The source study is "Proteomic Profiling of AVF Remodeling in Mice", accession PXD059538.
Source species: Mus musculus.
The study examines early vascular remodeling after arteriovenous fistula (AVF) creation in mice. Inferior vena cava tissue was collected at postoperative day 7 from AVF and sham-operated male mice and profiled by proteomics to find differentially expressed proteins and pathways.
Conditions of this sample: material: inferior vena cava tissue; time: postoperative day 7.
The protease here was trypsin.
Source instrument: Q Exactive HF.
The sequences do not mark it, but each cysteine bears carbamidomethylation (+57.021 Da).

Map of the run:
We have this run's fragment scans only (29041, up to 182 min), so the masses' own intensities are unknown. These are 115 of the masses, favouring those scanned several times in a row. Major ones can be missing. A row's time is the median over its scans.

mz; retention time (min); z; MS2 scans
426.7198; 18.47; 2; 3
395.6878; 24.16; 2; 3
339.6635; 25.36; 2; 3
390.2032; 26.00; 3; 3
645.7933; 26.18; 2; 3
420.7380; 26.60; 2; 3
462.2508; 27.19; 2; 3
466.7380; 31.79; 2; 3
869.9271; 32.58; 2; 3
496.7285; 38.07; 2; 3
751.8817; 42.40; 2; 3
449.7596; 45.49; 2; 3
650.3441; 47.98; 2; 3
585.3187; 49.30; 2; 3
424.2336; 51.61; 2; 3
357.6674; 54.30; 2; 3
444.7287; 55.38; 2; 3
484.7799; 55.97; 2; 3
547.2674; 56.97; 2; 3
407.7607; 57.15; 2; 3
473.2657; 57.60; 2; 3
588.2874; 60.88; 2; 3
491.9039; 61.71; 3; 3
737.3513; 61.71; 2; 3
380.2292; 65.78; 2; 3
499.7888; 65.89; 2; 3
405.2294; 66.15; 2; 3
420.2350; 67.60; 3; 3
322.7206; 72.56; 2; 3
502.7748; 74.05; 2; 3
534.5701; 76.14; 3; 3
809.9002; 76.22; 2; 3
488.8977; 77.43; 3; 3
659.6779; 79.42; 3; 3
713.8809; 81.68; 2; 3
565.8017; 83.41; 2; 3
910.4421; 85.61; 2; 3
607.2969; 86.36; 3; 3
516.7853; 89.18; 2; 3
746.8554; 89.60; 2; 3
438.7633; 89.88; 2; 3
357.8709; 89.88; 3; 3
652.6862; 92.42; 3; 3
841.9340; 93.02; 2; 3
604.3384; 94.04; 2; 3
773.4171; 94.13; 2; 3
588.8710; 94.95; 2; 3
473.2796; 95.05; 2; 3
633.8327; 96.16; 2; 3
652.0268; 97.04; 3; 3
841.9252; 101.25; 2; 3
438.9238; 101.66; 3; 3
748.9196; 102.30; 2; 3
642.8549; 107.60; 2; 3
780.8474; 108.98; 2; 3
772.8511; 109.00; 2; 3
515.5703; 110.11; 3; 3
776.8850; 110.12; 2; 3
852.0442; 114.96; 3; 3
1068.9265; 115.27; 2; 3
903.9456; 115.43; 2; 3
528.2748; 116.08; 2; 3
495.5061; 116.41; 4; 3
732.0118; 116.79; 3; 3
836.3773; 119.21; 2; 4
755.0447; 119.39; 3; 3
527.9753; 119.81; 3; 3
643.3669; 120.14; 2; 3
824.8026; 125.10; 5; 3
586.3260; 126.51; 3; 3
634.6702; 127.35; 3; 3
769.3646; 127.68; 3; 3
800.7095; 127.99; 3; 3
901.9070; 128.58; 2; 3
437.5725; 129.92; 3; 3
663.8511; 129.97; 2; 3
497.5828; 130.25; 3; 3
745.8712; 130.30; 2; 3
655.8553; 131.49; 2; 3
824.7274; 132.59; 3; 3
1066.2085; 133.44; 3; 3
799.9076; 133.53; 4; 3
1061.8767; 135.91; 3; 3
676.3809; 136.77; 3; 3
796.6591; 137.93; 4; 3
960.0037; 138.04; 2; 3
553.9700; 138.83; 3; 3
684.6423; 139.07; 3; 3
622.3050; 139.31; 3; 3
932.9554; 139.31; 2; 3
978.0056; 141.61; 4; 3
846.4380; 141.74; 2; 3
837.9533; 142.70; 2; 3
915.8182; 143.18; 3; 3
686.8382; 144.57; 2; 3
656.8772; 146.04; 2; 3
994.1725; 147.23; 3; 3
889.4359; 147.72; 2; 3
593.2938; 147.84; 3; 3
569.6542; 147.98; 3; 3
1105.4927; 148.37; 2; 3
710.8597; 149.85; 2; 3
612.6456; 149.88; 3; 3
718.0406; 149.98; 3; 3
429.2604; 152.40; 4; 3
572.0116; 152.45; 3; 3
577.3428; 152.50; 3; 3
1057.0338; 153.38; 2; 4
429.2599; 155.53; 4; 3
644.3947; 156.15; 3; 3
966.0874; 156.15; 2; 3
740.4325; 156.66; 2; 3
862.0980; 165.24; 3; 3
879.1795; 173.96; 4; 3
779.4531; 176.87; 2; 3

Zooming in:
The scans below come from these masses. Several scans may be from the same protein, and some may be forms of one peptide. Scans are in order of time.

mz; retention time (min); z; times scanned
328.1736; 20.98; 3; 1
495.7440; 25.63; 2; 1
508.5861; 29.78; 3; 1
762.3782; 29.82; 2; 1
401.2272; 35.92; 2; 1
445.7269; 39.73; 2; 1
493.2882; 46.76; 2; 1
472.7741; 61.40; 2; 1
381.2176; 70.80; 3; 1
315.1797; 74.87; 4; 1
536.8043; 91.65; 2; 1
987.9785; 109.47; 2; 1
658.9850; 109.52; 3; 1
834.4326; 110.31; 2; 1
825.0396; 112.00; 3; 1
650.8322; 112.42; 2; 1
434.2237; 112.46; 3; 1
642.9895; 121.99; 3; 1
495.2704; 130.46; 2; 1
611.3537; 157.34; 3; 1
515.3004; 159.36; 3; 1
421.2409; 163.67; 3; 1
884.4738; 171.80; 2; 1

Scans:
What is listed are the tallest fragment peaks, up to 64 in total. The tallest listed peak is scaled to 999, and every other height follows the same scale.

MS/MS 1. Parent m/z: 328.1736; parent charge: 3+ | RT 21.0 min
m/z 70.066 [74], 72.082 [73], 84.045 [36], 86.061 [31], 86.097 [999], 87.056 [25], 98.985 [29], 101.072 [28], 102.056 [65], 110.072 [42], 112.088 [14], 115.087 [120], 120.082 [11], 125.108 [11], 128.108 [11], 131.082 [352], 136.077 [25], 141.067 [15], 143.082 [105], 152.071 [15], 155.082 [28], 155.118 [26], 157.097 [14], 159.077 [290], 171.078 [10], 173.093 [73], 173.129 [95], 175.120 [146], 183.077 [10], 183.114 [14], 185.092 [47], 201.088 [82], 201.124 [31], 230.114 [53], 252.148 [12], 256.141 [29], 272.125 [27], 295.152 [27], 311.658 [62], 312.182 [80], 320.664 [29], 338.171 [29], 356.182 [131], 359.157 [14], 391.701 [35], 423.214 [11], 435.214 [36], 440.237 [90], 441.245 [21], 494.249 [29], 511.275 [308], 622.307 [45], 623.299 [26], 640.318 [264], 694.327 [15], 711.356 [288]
Peak labels: 86.097 [L/I immonium]; 131.082 [int(SA-CO)]; 511.275 [y4]; 159.077 [int(SA)]; 711.356 [y6]; 640.318 [y5]; 175.120 [y1]; 356.182 [y6(2+)]; 115.087 [int(AA-CO)]; 143.082 [int(AA)]; 173.129 [a2]; 440.237 [y3]; 201.088 [int(AE)]; 312.182 [y2]; 173.093 [int(AE-CO)]; 102.056 [E immonium]; 311.658 [y5-H2O(2+)]; 230.114 [int(SAA)]; 622.307 [y5-H2O]; 110.072 [H immonium]; 435.214 [y8(2+)]; 84.045 [E-H2O immonium]; 391.701 [y7(2+)]; 201.124 [b2]; 320.664 [y5(2+)]; 256.141 [y4(2+)]; 494.249 [y4-NH3]; 101.072 [Q immonium]; 272.125 [int(AAE)]; 295.152 [y2-NH3]; 694.327 [y6-NH3]; 141.067 [int(SA-H2O)]; 183.114 [b2-H2O]; 112.088 [R-NH3 immonium]; 359.157 [int(SAAE)]; 423.214 [y3-NH3]; 183.077 [int(AE-H2O)]
First choice: LSAAEAQHR
Confidence: 0.99
Alternatives: n/a
From: Complement component C1q receptor (Cd93, O89103)

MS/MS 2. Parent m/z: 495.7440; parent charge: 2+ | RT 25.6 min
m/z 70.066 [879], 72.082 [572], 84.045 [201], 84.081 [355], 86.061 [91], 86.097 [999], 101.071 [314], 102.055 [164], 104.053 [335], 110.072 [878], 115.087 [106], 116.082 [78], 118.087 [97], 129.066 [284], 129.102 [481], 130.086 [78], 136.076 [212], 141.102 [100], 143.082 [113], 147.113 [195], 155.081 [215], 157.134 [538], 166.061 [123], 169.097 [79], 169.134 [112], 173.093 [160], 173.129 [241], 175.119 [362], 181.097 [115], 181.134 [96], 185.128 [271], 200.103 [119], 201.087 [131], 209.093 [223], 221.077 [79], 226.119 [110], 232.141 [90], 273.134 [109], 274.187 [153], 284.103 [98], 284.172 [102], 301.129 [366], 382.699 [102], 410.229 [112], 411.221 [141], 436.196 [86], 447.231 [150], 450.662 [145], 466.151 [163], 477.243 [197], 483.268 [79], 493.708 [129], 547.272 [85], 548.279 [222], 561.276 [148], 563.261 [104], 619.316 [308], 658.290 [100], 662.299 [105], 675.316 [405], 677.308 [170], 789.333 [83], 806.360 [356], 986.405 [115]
Peak labels: 86.097 [L/I immonium]; 157.134 [a2]; 675.316 [y6]; 175.119 [y1]; 806.360 [y7]; 104.053 [M immonium]; 101.071 [Q immonium]; 185.128 [b2]; 84.045 [Q-NH3 immonium]; 447.231 [y4]; 561.276 [y5]; 658.290 [y6-NH3]; 232.141 [y2]; 789.333 [y7-NH3]
First choice: ALMNNSQGR
Confidence: 0.99
Alternatives: n/a
From: Disheveled-associated activator of morphogenesis 1 (Daam1, Q8BPM0) (or a close relative)

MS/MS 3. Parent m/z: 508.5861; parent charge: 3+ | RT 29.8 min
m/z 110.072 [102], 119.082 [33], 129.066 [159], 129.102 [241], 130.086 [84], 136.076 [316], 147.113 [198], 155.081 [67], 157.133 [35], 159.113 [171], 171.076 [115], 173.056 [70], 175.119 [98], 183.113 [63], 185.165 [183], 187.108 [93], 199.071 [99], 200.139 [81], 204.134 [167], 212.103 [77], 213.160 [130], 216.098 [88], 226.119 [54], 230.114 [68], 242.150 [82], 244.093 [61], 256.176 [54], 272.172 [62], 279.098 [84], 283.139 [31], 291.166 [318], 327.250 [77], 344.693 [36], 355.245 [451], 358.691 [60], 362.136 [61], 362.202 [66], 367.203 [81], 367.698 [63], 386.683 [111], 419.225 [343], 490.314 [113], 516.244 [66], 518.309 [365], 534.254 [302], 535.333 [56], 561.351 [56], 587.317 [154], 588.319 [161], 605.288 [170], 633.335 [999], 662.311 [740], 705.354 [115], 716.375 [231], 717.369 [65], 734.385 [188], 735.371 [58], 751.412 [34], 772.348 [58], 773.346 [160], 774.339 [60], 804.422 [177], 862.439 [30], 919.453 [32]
Peak labels: 633.335 [b5]; 662.311 [y8]; 355.245 [b3]; 518.309 [b4]; 419.225 [y5]; 291.166 [y3]; 136.076 [Y immonium]; 534.254 [y6]; 129.102 [y1-H2O]; 716.375 [b6-H2O]; 147.113 [y1]; 734.385 [b6]; 605.288 [y7]; 204.134 [y2]; 773.346 [y9-NH3]; 129.066 [int(GA)]; 490.314 [a4]; 386.683 [y9-H2O(2+)]; 187.108 [y2-NH3]; 216.098 [int(GAS)]; 130.086 [y1-NH3]; 279.098 [int(YD)]; 327.250 [a3]; 212.103 [int(TQ-H2O)]; 173.056 [int(DG)]; 230.114 [int(TQ)]; 362.202 [y4]; 516.244 [y6-H2O]; 367.698 [b6(2+)]; 244.093 [int(GAD)]; 358.691 [b6-H2O(2+)]; 256.176 [b2]; 862.439 [b7]
First choice: RVVYDTQGADGASGK
Confidence: 0.99
Alternatives: n/a
From: Ras-related protein Rab-27B (Rab27b, Q99P58)

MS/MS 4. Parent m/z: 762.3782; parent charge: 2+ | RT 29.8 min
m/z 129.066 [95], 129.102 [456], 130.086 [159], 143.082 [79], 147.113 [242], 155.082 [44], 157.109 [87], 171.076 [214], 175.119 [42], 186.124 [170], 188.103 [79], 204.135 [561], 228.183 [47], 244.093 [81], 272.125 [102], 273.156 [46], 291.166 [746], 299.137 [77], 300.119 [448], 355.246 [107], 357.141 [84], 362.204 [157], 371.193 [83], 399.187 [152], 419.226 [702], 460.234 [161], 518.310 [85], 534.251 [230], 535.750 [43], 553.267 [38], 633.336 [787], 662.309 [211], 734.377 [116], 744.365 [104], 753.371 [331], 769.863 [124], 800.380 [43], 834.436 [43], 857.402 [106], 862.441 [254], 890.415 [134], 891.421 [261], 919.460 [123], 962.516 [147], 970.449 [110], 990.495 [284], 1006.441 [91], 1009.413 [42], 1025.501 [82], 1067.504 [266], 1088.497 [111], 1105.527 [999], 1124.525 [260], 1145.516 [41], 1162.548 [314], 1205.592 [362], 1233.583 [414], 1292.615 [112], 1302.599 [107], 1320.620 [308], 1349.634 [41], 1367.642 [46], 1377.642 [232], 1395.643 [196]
Same neutral mass as scan 3, at another charge and at about the same time. Shared peaks include that scan's b7, y1, y2, y3, y4, y5, y6 and y8.
Peak labels: 1105.527 [b10]; 633.336 [b5]; 291.166 [y3]; 419.226 [y5]; 204.135 [y2]; 129.102 [y1-H2O]; 1233.583 [b12]; 1205.592 [a12]; 753.371 [precursor-H2O(2+)]; 1162.548 [b11]; 1320.620 [b13]; 990.495 [b9]; 891.421 [y10]; 862.441 [b7]; 147.113 [y1]; 1377.642 [b14]; 534.251 [y6]; 662.309 [y8]; 186.124 [y2-H2O]; 460.234 [b8(2+)]; 130.086 [y1-NH3]; 362.204 [y4]; 919.460 [b8]; 734.377 [b6]; 1292.615 [a13]; 1088.497 [b10-NH3]; 355.246 [b3]; 1302.599 [b13-H2O]; 129.066 [int(GA)]; 1006.441 [y11]; 518.310 [b4]; 244.093 [int(GAD)]; 228.183 [a2]; 273.156 [y3-H2O]; 1367.642 [y14]; 1145.516 [b11-NH3]; 1349.634 [y14-H2O]; 553.267 [b10(2+)]
First choice: RVVYDTQGADGASGK
Confidence: 0.99
Alternatives: n/a
From: Ras-related protein Rab-27B (Rab27b, Q99P58)

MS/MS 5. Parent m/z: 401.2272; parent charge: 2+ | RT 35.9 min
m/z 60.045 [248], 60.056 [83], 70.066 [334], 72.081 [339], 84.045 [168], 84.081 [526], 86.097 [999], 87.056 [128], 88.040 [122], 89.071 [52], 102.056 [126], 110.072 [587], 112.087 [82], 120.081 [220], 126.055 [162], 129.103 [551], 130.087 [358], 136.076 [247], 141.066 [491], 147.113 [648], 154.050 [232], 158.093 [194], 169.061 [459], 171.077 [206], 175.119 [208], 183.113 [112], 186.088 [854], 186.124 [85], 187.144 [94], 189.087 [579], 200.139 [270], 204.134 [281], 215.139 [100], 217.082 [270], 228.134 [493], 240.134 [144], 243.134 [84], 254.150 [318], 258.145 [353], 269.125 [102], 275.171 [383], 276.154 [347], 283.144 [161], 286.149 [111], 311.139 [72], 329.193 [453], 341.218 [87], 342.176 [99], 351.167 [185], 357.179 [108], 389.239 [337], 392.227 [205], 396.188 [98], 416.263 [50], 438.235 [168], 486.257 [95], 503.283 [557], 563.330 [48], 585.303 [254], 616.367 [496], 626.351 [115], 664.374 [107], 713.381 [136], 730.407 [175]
Peak labels: 86.097 [L/I immonium]; 186.088 [b2]; 147.113 [y1]; 503.283 [y4]; 129.103 [y1-H2O]; 84.081 [K-NH3 immonium]; 616.367 [y5]; 169.061 [b2-NH3]; 130.087 [y1-NH3]; 258.145 [y2-H2O]; 276.154 [y2]; 389.239 [y3]; 158.093 [a2]; 730.407 [y6]; 84.045 [E-H2O immonium]; 713.381 [y6-NH3]; 87.056 [N immonium]; 102.056 [E immonium]; 357.179 [int(NIE)]; 342.176 [int(NIN)]; 396.188 [b4-NH3]; 486.257 [y4-NH3]; 341.218 [int(INI)]
First choice: ANINIEK
Confidence: 0.95
Alternatives: n/a
From: Ras-related protein Rab-10 (Rab10, P61027)

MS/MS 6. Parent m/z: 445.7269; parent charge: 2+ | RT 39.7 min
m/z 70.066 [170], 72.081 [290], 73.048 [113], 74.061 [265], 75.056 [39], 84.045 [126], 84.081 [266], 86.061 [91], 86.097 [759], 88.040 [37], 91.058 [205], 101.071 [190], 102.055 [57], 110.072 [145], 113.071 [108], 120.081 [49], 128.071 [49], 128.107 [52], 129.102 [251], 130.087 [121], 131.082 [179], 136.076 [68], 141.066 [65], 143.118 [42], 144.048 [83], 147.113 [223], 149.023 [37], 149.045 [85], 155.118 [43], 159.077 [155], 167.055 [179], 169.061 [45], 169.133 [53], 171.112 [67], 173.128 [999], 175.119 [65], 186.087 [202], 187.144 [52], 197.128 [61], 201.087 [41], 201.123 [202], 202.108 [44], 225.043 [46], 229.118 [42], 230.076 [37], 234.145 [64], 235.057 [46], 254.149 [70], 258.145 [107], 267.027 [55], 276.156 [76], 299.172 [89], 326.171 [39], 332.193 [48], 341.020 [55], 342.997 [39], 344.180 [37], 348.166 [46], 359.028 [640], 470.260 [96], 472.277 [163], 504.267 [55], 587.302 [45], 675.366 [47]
Peak labels: 72.081 [V immonium]; 84.081 [K-NH3 immonium]; 129.102 [y1-H2O]; 147.113 [y1]; 84.045 [E-H2O immonium]; 130.087 [y1-NH3]; 258.145 [b2]; 276.156 [y2]; 102.055 [E immonium]; 504.267 [y4]
First choice: KEEEVEK
Confidence: 0.85
Alternatives: something else, 0.15
From: Cyclic nucleotide-gated channel beta-1 (Cngb1, E1AZ71)

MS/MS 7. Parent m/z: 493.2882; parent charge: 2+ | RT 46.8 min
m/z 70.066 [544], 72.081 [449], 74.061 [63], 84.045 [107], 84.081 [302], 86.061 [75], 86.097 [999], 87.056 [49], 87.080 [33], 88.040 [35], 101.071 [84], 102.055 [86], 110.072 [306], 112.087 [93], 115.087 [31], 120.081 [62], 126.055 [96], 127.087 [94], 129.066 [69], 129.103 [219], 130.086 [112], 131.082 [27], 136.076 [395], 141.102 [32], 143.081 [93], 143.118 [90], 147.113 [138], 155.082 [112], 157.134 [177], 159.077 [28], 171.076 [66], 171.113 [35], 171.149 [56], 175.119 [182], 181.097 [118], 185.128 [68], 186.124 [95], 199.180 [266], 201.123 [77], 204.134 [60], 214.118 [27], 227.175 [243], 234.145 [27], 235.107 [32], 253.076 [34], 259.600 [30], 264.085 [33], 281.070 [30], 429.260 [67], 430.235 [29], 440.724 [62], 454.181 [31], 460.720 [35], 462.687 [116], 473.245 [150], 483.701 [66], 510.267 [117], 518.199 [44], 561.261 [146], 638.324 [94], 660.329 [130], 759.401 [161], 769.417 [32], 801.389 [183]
Peak labels: 86.097 [L/I immonium]; 72.081 [V immonium]; 84.081 [K-NH3 immonium]; 199.180 [a2]; 227.175 [b2]; 129.103 [y1-H2O]; 759.401 [y7]; 561.261 [y5]; 147.113 [y1]; 660.329 [y6]; 130.086 [y1-NH3]; 87.056 [N immonium]; 88.040 [D immonium]
First choice: ILVVADNNK
Confidence: 0.99
Alternatives: n/a
From: Plastin-1 (Pls1, Q3V0K9)

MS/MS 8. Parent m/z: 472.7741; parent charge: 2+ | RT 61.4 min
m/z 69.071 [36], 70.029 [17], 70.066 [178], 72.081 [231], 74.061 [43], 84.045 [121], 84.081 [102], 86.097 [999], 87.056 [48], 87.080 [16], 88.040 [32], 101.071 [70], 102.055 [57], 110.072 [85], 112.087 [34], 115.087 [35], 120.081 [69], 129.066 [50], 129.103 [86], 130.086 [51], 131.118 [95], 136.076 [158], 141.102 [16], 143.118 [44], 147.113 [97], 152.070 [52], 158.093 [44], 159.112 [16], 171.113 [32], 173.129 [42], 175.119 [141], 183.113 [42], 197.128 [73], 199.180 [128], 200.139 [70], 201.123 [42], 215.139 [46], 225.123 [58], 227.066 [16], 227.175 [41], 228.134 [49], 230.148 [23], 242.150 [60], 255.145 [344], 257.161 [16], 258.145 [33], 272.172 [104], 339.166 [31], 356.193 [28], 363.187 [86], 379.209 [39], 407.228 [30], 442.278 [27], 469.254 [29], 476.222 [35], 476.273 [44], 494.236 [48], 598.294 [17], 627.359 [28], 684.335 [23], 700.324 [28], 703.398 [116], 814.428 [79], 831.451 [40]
Peak labels: 86.097 [L/I immonium]; 84.045 [E-H2O immonium]; 703.398 [y6]; 84.081 [K-NH3 immonium]; 147.113 [y1]; 129.103 [y1-H2O]; 363.187 [y3]; 814.428 [y7-NH3]; 101.071 [Q immonium]; 242.150 [b2]; 225.123 [b2-NH3]; 102.055 [E immonium]; 130.086 [y1-NH3]; 87.056 [N immonium]; 476.273 [y4]; 831.451 [y7]; 258.145 [y2-H2O]; 339.166 [b3-NH3]; 407.228 [y7-H2O(2+)]; 356.193 [b3]
First choice: IQNILSEK
Confidence: 0.99
Alternatives: n/a
From: Serum paraoxonase/arylesterase 2 (Pon2, Q62086)

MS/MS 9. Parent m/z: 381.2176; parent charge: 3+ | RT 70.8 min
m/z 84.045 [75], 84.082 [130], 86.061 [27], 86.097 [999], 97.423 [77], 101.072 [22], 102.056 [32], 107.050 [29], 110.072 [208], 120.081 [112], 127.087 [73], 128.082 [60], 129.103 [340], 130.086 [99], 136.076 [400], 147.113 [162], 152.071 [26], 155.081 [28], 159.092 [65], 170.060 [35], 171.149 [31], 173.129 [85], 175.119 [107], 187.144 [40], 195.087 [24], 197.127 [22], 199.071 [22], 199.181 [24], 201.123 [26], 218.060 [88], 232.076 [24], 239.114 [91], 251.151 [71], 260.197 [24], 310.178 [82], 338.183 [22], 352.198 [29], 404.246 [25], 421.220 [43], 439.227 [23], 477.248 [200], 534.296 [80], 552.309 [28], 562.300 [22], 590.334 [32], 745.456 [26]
Peak labels: 86.097 [L/I immonium]; 129.103 [y1-H2O]; 110.072 [H immonium]; 477.248 [y4]; 147.113 [y1]; 84.082 [K-NH3 immonium]; 130.086 [y1-NH3]; 239.114 [int(HT)]; 218.060 [int(GC)]; 173.129 [int(SL-CO)]; 251.151 [b2]; 421.220 [b4-H2O]; 590.334 [y5]; 352.198 [b3]; 552.309 [b5]; 201.123 [int(SL)]; 260.197 [y2]; 439.227 [b4]
First choice: IHTSLIGCIK
Confidence: 0.99
Alternatives: n/a
From: Disheveled-associated activator of morphogenesis 1 (Daam1, Q8BPM0) (or a close relative)

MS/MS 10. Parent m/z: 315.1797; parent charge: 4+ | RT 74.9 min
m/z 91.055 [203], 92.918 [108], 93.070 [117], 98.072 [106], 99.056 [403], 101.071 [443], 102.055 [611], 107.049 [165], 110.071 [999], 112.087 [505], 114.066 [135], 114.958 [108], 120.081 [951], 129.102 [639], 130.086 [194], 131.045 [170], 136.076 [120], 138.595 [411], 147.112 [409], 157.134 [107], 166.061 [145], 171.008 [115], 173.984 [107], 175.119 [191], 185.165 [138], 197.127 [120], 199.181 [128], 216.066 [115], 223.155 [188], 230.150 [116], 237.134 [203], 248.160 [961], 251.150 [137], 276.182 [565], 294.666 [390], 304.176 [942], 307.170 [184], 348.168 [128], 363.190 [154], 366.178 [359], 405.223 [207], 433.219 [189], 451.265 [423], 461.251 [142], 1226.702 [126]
Peak labels: 110.071 [H immonium]; 248.160 [y2]; 120.081 [F immonium]; 304.176 [b2]; 129.102 [y1-H2O]; 102.055 [E immonium]; 276.182 [a2]; 112.087 [R-NH3 immonium]; 147.112 [y1]; 366.178 [int(HID)]; 405.223 [a3]; 237.134 [int(VH)]; 130.086 [y1-NH3]; 433.219 [b3]; 223.155 [int(HI-CO)]; 307.170 [y5(2+)]; 363.190 [y3]; 251.150 [int(HI)]; 230.150 [y2-H2O]
First choice: RFELVHIDTK
Confidence: 0.99
Alternatives: n/a
From: Disheveled-associated activator of morphogenesis 1 (Daam1, Q8BPM0)

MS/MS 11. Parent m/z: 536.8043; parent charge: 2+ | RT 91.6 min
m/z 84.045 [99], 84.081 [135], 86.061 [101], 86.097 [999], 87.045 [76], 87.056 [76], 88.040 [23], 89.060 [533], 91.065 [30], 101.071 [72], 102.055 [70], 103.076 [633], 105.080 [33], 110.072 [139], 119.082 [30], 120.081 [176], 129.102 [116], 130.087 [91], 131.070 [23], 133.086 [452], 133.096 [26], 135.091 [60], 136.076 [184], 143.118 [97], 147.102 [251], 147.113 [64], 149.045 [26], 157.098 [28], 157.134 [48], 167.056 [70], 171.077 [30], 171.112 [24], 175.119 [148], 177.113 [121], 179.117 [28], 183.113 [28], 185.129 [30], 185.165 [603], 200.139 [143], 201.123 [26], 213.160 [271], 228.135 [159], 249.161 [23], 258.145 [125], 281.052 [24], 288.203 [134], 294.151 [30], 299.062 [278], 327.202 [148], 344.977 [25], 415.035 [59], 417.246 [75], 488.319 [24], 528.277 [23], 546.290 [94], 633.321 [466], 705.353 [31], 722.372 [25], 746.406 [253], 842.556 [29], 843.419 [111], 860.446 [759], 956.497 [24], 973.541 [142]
Peak labels: 86.097 [L/I immonium]; 860.446 [y7]; 185.165 [a2]; 633.321 [y5]; 213.160 [b2]; 746.406 [y6]; 228.135 [int(LN)]; 327.202 [b3]; 175.119 [y1]; 200.139 [int(LN-CO)]; 973.541 [y8]; 288.203 [y2]; 843.419 [y7-NH3]; 84.045 [E-H2O immonium]; 546.290 [y4]; 87.056 [N immonium]; 417.246 [y3]; 102.055 [E immonium]; 183.113 [int(LS-H2O)]; 201.123 [int(LS)]; 956.497 [y8-NH3]; 528.277 [y4-H2O]
First choice: VLNLSEELR
Confidence: 0.99
Alternatives: n/a
From: Disheveled-associated activator of morphogenesis 1 (Daam1, Q8BPM0)

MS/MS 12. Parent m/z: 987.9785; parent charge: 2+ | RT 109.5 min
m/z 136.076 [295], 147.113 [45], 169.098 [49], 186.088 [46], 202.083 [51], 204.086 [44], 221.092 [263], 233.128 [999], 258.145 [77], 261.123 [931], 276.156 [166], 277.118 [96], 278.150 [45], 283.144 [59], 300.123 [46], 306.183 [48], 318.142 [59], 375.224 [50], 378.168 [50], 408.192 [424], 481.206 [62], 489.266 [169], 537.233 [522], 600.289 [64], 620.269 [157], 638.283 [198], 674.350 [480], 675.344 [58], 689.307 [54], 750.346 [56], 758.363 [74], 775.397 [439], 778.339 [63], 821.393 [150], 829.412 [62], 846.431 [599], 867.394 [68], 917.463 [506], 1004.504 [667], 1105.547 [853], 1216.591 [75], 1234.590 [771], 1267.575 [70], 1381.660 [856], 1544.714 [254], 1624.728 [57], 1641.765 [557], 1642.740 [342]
Peak labels: 233.128 [int(PY-CO)]; 261.123 [int(PY)]; 1381.660 [y13]; 1105.547 [y11]; 1234.590 [y12]; 1004.504 [y10]; 846.431 [y8]; 1641.765 [y15]; 537.233 [int(PYFE)]; 917.463 [y9]; 674.350 [y6]; 775.397 [y7]; 408.192 [int(PYF)]; 136.076 [Y immonium]; 221.092 [b2]; 1544.714 [y14]; 638.283 [int(PYFET)]; 489.266 [y4]; 276.156 [y2]; 821.393 [y15(2+)]; 277.118 [int(FE)]; 258.145 [y2-H2O]; 1216.591 [y12-H2O]; 758.363 [y7-NH3]; 829.412 [y8-NH3]; 378.168 [int(FET)]; 375.224 [y3]; 306.183 [a3]; 186.088 [int(GQ)]; 147.113 [y1]
First choice: YGIPYFETSAATGQNVEK
Confidence: 0.99
Alternatives: n/a
From: Ras-related protein Rab-27B (Rab27b, Q99P58)

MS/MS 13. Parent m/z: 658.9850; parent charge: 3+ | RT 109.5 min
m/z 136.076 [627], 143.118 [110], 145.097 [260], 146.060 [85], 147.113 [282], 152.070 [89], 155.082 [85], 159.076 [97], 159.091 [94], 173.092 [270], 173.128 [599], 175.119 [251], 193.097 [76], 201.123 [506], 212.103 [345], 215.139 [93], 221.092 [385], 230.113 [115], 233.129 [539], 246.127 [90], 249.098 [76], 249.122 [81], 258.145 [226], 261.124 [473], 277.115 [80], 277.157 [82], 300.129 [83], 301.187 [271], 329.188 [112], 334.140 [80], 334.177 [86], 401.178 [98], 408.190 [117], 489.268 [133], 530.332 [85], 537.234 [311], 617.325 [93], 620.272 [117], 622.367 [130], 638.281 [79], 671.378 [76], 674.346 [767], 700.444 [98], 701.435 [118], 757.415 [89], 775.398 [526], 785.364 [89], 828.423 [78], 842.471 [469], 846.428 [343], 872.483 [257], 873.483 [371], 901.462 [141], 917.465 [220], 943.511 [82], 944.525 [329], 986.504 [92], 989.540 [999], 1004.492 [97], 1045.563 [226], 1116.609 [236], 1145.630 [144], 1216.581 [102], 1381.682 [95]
Same neutral mass as scan 12, in a different charge state and at about the same time. Recurring here: that scan's y1, y4, y6, y7, y8, y9, y10 and y13.
Peak labels: 674.346 [y6]; 136.076 [Y immonium]; 775.398 [y7]; 221.092 [b2]; 212.103 [int(SAA-H2O)]; 846.428 [y8]; 537.234 [int(PYFE)]; 147.113 [y1]; 258.145 [y2-H2O]; 917.465 [y9]; 489.268 [y4]; 408.190 [int(PYF)]; 230.113 [int(SAA)]; 1216.581 [y12-H2O]; 401.178 [int(TGQN)]; 1004.492 [y10]; 1381.682 [y13]; 617.325 [y5]; 986.504 [y10-H2O]; 334.177 [b3]; 300.129 [int(GQN)]; 638.281 [int(PYFET)]; 828.423 [y8-H2O]; 193.097 [a2]
First choice: YGIPYFETSAATGQNVEK
Confidence: 0.99
Alternatives: n/a
From: Ras-related protein Rab-27B (Rab27b, Q99P58)

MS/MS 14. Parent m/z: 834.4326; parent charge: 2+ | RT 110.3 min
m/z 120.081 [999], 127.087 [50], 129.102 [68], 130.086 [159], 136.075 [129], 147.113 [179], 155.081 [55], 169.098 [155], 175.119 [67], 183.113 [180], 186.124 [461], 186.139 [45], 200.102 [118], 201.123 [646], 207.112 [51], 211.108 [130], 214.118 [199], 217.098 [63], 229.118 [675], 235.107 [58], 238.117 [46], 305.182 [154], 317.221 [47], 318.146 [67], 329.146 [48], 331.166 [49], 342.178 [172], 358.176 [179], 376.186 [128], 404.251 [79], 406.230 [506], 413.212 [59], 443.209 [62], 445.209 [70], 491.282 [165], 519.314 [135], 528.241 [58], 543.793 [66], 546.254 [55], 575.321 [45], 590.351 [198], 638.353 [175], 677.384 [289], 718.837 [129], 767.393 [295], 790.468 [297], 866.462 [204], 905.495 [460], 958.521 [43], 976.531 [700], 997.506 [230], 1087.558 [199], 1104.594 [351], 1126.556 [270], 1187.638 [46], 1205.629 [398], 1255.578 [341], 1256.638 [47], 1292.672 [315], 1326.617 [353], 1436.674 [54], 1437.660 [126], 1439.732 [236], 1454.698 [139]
Peak labels: 120.081 [F immonium]; 976.531 [y10]; 229.118 [b2]; 201.123 [a2]; 406.230 [y4]; 905.495 [y9]; 1205.629 [y12]; 1104.594 [y11]; 1292.672 [y13]; 790.468 [y8]; 677.384 [y7]; 1439.732 [y14]; 1087.558 [y11-NH3]; 590.351 [y6]; 147.113 [y1]; 358.176 [b3-H2O]; 130.086 [y1-NH3]; 305.182 [y3]; 519.314 [y5]; 211.108 [b2-H2O]; 376.186 [b3]; 200.102 [int(QA)]; 445.209 [b4-H2O]; 129.102 [y1-H2O]; 543.793 [y11-H2O(2+)]; 217.098 [int(FS-H2O)]; 235.107 [int(FS)]; 546.254 [b5-H2O]; 207.112 [int(FS-CO)]; 1187.638 [y12-H2O]; 958.521 [y10-H2O]
First choice: EVFSTQADLSAITGTK
Confidence: 0.90
Alternatives: n/a
From: Serine protease inhibitor A3N (Serpina3n, Q91WP6) (or a close relative)
Probably co-isolated: NVQAEEMVEFSSGLK (2+), giving 214.118 [b2]; 317.221 [y3]; 342.178 [b3]; 404.251 [y4]; 413.212 [b4]; 491.282 [y5]; 638.353 [y6]; 767.393 [y7]; 866.462 [y8]; 997.506 [y9]; 1326.617 [y12]

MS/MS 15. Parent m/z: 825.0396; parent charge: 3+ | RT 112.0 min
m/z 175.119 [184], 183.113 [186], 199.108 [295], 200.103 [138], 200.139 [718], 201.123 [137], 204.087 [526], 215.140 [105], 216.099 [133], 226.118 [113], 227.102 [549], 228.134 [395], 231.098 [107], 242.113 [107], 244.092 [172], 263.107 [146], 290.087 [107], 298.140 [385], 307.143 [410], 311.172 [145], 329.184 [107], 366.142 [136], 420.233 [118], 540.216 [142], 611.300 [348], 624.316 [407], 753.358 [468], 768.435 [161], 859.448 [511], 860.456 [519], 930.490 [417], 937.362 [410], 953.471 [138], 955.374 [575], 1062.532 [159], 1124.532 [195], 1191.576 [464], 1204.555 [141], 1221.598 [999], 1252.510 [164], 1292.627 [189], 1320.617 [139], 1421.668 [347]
Peak labels: 1221.598 [y11]; 955.374 [b8]; 227.102 [int(PE)]; 753.358 [y6]; 307.143 [y2]; 937.362 [b8-H2O]; 624.316 [y5]; 298.140 [int(PEA)]; 611.300 [y11(2+)]; 1421.668 [y13]; 199.108 [int(TP)]; 1124.532 [y10]; 1292.627 [y12]; 183.113 [int(SI-H2O)]; 1252.510 [b11]; 540.216 [b4]; 1204.555 [y11-NH3]; 953.471 [y8]; 201.123 [int(SI)]; 420.233 [y3]; 226.118 [int(APG)]
First choice: WHESPCGTPEAPGNSIEGFLCK
Confidence: 0.90
Alternatives: n/a
From: Complement component C1q receptor (Cd93, O89103)

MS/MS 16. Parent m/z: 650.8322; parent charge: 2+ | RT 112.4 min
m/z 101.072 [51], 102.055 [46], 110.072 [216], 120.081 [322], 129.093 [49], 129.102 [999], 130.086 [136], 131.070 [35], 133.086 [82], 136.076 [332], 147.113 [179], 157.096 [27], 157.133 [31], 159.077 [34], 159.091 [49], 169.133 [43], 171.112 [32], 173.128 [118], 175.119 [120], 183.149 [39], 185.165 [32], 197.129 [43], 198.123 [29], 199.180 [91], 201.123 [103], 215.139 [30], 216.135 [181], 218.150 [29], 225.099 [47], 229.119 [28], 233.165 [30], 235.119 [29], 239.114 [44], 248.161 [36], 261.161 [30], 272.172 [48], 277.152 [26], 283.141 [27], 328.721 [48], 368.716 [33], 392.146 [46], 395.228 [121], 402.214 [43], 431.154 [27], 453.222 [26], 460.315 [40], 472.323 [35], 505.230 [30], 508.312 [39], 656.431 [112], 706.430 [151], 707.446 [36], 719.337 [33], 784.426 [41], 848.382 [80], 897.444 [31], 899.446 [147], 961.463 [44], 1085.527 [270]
Peak labels: 129.102 [y1-H2O]; 120.081 [F immonium]; 1085.527 [y8]; 216.135 [b2]; 147.113 [y1]; 899.446 [y7]; 130.086 [y1-NH3]; 395.228 [y3]; 159.091 [W immonium]; 102.055 [E immonium]; 392.146 [int(DEF)]; 402.214 [b3]; 784.426 [y6]; 508.312 [y4]; 248.161 [y2]; 505.230 [int(DEFI)]; 198.123 [b2-H2O]; 431.154 [int(WDE)]
First choice: SKWDEFIFTK
Confidence: 0.99
Alternatives: n/a
From: Tetraspanin-14 (Tspan14, Q8QZY6)

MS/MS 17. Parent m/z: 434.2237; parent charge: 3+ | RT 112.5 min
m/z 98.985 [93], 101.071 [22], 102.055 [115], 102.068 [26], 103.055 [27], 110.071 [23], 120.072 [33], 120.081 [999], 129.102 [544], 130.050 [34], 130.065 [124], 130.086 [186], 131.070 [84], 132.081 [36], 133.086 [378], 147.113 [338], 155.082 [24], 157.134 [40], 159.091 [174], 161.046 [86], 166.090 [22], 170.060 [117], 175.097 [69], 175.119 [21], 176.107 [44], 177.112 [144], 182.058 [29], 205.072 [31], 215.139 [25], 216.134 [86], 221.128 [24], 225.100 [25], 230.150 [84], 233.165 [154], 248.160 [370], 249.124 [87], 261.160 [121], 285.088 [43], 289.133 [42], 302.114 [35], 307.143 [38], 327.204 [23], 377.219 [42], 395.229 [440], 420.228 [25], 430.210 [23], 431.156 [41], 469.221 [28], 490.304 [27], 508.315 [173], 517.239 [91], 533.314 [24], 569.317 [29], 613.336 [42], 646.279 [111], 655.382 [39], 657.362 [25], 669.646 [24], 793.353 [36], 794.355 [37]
Same neutral mass as scan 16, at another charge and at about the same time. The peaks in common include scan 16's b2, y1, y2, y3 and y4.
Peak labels: 120.081 [F immonium]; 129.102 [y1-H2O]; 395.229 [y3]; 248.160 [y2]; 147.113 [y1]; 130.086 [y1-NH3]; 159.091 [W immonium]; 508.315 [y4]; 233.165 [int(FI-CO)]; 261.160 [int(FI)]; 102.055 [E immonium]; 646.279 [b5]; 517.239 [b4]; 249.124 [int(FT)]; 216.134 [b2]; 230.150 [y2-H2O]; 377.219 [y3-H2O]; 431.156 [int(WDE)]; 655.382 [y5]; 793.353 [b6]; 302.114 [int(WD)]; 490.304 [y4-H2O]; 221.128 [int(FT-CO)]; 430.210 [int(KWD)]
First choice: SKWDEFIFTK
Confidence: 0.99
Alternatives: n/a
From: Tetraspanin-14 (Tspan14, Q8QZY6)

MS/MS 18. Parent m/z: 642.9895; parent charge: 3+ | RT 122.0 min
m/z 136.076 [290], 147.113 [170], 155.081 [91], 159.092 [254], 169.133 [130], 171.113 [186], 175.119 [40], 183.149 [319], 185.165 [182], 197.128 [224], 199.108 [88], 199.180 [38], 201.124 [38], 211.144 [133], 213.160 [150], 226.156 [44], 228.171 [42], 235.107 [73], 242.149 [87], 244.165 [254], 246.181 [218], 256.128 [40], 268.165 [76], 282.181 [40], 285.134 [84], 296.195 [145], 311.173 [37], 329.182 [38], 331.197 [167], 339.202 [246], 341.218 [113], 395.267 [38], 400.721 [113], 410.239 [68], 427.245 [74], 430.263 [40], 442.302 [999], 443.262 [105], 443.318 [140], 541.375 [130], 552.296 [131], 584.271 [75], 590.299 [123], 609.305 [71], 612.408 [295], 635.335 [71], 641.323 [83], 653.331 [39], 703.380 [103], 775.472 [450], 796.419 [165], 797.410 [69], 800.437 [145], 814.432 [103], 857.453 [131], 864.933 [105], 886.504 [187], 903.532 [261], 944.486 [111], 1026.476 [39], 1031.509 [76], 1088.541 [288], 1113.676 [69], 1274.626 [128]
Peak labels: 1088.541 [y11]; 159.092 [W immonium]; 244.165 [y2]; 171.113 [a2]; 147.113 [y1]; 331.197 [y3]; 800.437 [y7]; 857.453 [y8]; 552.296 [int(PGIFH)]; 1274.626 [y12]; 590.299 [y5]; 400.721 [y7(2+)]; 944.486 [y9]; 864.933 [y16(2+)]; 703.380 [y6]; 199.108 [b2]; 268.165 [int(PGI)]; 1031.509 [y10]; 609.305 [y17(3+)]; 635.335 [b6-H2O]; 226.156 [y2-H2O]; 430.263 [y4]; 256.128 [b3]; 653.331 [b6]
First choice: TPGIFHWGSSGPLCVSPK
Confidence: 0.99
Alternatives: n/a
From: Complement component C1q receptor (Cd93, O89103)
Probably co-isolated: VLQSLGSEPIQYAVPVVK (3+), giving 213.160 [b2]; 246.181 [y2]; 341.218 [b3]; 442.302 [y4]; 612.408 [y6]; 775.472 [y7]; 814.432 [b8]; 903.532 [y8]

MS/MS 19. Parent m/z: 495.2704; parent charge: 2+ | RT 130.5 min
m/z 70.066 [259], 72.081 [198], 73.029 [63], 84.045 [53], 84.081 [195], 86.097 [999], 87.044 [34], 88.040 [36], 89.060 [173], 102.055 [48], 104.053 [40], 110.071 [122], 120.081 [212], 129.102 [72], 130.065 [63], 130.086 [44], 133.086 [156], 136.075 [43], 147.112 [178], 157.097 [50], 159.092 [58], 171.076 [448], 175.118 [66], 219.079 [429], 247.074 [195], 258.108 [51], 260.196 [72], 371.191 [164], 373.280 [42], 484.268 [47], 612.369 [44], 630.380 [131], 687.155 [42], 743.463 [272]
Peak labels: 86.097 [L/I immonium]; 219.079 [a2]; 743.463 [y6]; 247.074 [b2]; 84.081 [K-NH3 immonium]; 147.112 [y1]; 371.191 [int(LEQ)]; 630.380 [y5]; 129.102 [y1-H2O]; 260.196 [y2]; 84.045 [E-H2O immonium]; 258.108 [int(EQ)]; 102.055 [E immonium]; 612.369 [y5-H2O]; 130.086 [y1-NH3]; 373.280 [y3]; 104.053 [M immonium]; 88.040 [a1]
First choice: DMLEQLLK
Confidence: 0.99
Alternatives: n/a
From: Disheveled-associated activator of morphogenesis 1 (Daam1, Q8BPM0) (or a close relative)

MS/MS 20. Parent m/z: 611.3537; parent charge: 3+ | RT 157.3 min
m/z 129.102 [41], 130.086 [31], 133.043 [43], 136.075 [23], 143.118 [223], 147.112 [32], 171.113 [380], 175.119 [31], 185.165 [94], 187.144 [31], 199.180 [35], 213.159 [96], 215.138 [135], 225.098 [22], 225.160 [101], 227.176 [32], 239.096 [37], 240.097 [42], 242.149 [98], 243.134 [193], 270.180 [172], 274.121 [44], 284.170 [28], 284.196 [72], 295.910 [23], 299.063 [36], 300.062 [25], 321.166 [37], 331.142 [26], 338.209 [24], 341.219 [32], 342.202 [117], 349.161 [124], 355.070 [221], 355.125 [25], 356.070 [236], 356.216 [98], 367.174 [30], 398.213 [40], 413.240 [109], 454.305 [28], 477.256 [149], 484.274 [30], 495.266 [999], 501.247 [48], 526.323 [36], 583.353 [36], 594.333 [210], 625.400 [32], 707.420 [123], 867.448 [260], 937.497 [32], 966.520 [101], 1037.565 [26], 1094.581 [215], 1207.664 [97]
Peak labels: 495.266 [y5]; 171.113 [b2]; 867.448 [y8]; 143.118 [a2]; 1094.581 [y11]; 594.333 [y6]; 243.134 [int(LE)]; 270.180 [b3]; 215.138 [int(LE-CO)]; 349.161 [int(PGGH)]; 707.420 [y7]; 342.202 [int(VLE)]; 413.240 [int(AVLE)]; 966.520 [y9]; 356.216 [int(LEI)]; 242.149 [int(LGA)]; 1207.664 [y12]; 213.159 [int(VL)]; 185.165 [int(VL-CO)]; 284.196 [int(AVL)]; 274.121 [int(CL)]; 133.043 [C(cam) immonium]; 129.102 [y1-H2O]; 398.213 [y4]; 199.180 [int(IL-CO)]; 625.400 [b6]; 227.176 [int(IL)]; 147.112 [y1]; 341.219 [int(LGAV)]; 130.086 [y1-NH3]; 284.170 [y2]; 1037.565 [y10]; 331.142 [int(AVC)]; 338.209 [int(LEI-H2O)]
First choice: VAVLEILGAVCLVPGGHK
Confidence: 0.99
Alternatives: n/a
From: Disheveled-associated activator of morphogenesis 1 (Daam1, Q8BPM0) (or a close relative)

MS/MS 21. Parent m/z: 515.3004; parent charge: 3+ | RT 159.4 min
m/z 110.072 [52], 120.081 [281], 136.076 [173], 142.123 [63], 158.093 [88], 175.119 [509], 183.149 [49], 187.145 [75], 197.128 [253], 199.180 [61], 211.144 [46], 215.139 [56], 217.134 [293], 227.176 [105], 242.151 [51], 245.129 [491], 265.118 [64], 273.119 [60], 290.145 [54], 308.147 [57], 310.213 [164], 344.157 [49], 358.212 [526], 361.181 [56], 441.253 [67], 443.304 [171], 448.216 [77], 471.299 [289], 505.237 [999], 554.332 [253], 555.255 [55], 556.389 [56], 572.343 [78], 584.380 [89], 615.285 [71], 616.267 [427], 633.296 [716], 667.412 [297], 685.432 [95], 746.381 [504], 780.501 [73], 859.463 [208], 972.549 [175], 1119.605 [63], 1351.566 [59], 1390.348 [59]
Peak labels: 505.237 [y5]; 633.296 [y6]; 358.212 [int(LPF)]; 175.119 [y1]; 746.381 [y7]; 245.129 [int(PF)]; 616.267 [y6-NH3]; 667.412 [b6-H2O]; 217.134 [int(PF-CO)]; 471.299 [int(LPFL)]; 120.081 [F immonium]; 554.332 [b5-H2O]; 197.128 [b2-H2O]; 859.463 [y8]; 972.549 [y9]; 310.213 [b3-H2O]; 227.176 [int(LL)]; 685.432 [b6]; 584.380 [int(PFLLL)]; 158.093 [y1-NH3]; 572.343 [b5]; 448.216 [y4]; 187.145 [a2]; 780.501 [b7-H2O]; 615.285 [y6-H2O]; 199.180 [int(LL-CO)]; 273.119 [y2-NH3]; 308.147 [y6-H2O(2+)]; 361.181 [y3]; 215.139 [b2]; 290.145 [y2]; 242.151 [int(LQ)]; 344.157 [y3-NH3]; 183.149 [int(LP-CO)]; 211.144 [int(LP)]
First choice: LTLPFLLLQGSADR
Confidence: 0.99
Alternatives: n/a
From: Monoglyceride lipase (Mgll, O35678)

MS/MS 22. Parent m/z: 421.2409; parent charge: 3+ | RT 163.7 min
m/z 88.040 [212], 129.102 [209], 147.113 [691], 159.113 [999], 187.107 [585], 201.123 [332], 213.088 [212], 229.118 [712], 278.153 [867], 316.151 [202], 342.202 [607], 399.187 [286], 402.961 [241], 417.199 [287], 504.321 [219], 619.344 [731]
Peak labels: 159.113 [a2]; 278.153 [y2]; 619.344 [y5]; 229.118 [int(VE)]; 147.113 [y1]; 342.202 [int(LLD)]; 187.107 [b2]; 201.123 [int(VE-CO)]; 417.199 [b4]; 399.187 [b4-H2O]; 504.321 [y4]; 88.040 [D immonium]; 129.102 [y1-H2O]; 316.151 [b3]
First choice: SVETLLDLIMK
Confidence: 0.99
Alternatives: n/a
From: Ras-related protein Rab-27B (Rab27b, Q99P58)

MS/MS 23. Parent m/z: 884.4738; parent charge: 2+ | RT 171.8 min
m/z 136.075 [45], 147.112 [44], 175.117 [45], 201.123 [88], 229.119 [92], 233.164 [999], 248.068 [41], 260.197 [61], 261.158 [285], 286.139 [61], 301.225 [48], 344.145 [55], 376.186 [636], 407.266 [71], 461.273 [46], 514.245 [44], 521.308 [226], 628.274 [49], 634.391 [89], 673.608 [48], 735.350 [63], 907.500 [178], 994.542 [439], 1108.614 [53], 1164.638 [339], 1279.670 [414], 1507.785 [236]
Peak labels: 233.164 [a2]; 376.186 [b3]; 994.542 [y8]; 1279.670 [y11]; 1164.638 [y10]; 261.158 [b2]; 1507.785 [y13]; 521.308 [y4]; 907.500 [y7]; 229.119 [int(ID)]; 634.391 [y5]; 201.123 [int(LS)]; 407.266 [y3]; 260.197 [y2]; 286.139 [int(LDG)]; 344.145 [int(DLD)]; 147.112 [y1]; 248.068 [int(SC)]
First choice: FIDLDGLSCILNFLK
Confidence: 0.99
Alternatives: n/a
From: Disheveled-associated activator of morphogenesis 1 (Daam1, Q8BPM0)

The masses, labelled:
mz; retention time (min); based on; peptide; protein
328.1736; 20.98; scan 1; LSAAEAQHR; Cd93
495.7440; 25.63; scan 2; ALMNNSQGR; Daam1 (or a close relative)
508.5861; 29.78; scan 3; RVVYDTQGADGASGK; Rab27b
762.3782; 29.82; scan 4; RVVYDTQGADGASGK; Rab27b
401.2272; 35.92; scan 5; ANINIEK; Rab10
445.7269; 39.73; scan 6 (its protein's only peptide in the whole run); KEEEVEK; Cngb1 (rests on one peptide)
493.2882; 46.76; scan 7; ILVVADNNK; Pls1
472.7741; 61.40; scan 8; IQNILSEK; Pon2
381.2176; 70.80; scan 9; IHTSLIGCIK; Daam1 (or a close relative)
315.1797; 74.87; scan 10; RFELVHIDTK; Daam1
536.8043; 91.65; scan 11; VLNLSEELR; Daam1
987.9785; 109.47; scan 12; YGIPYFETSAATGQNVEK; Rab27b
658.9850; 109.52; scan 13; YGIPYFETSAATGQNVEK; Rab27b
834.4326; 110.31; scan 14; EVFSTQADLSAITGTK; Serpina3n (or a close relative)
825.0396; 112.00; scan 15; WHESPCGTPEAPGNSIEGFLCK; Cd93
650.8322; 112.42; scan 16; SKWDEFIFTK; Tspan14
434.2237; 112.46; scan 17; SKWDEFIFTK; Tspan14
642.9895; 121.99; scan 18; TPGIFHWGSSGPLCVSPK; Cd93
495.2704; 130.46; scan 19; DMLEQLLK; Daam1 (or a close relative)
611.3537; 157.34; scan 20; VAVLEILGAVCLVPGGHK; Daam1 (or a close relative)
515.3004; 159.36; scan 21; LTLPFLLLQGSADR; Mgll
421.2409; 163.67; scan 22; SVETLLDLIMK; Rab27b
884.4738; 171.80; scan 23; FIDLDGLSCILNFLK; Daam1

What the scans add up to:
- Scans 1, 15 and 18: 3 peptides of Complement component C1q receptor (Cd93, O89103). These scans cover residues 43-51, 159-180 and 241-258 of its 644 residues.
- Scans 2, 9, 10, 11, 19, 20 and 23: 7 peptides of Disheveled-associated activator of morphogenesis 1 (Daam1, Q8BPM0). These scans cover residues 152-166, 177-195, 221-238, 349-358, 725-732 and 870-878 of its 1077 residues. 4 of the peptides could also come from a close relative.
- Scans 3, 4, 12, 13 and 22: 3 peptides of Ras-related protein Rab-27B (Rab27b, Q99P58). These scans cover residues 50-64 and 155-183 of its 218 residues.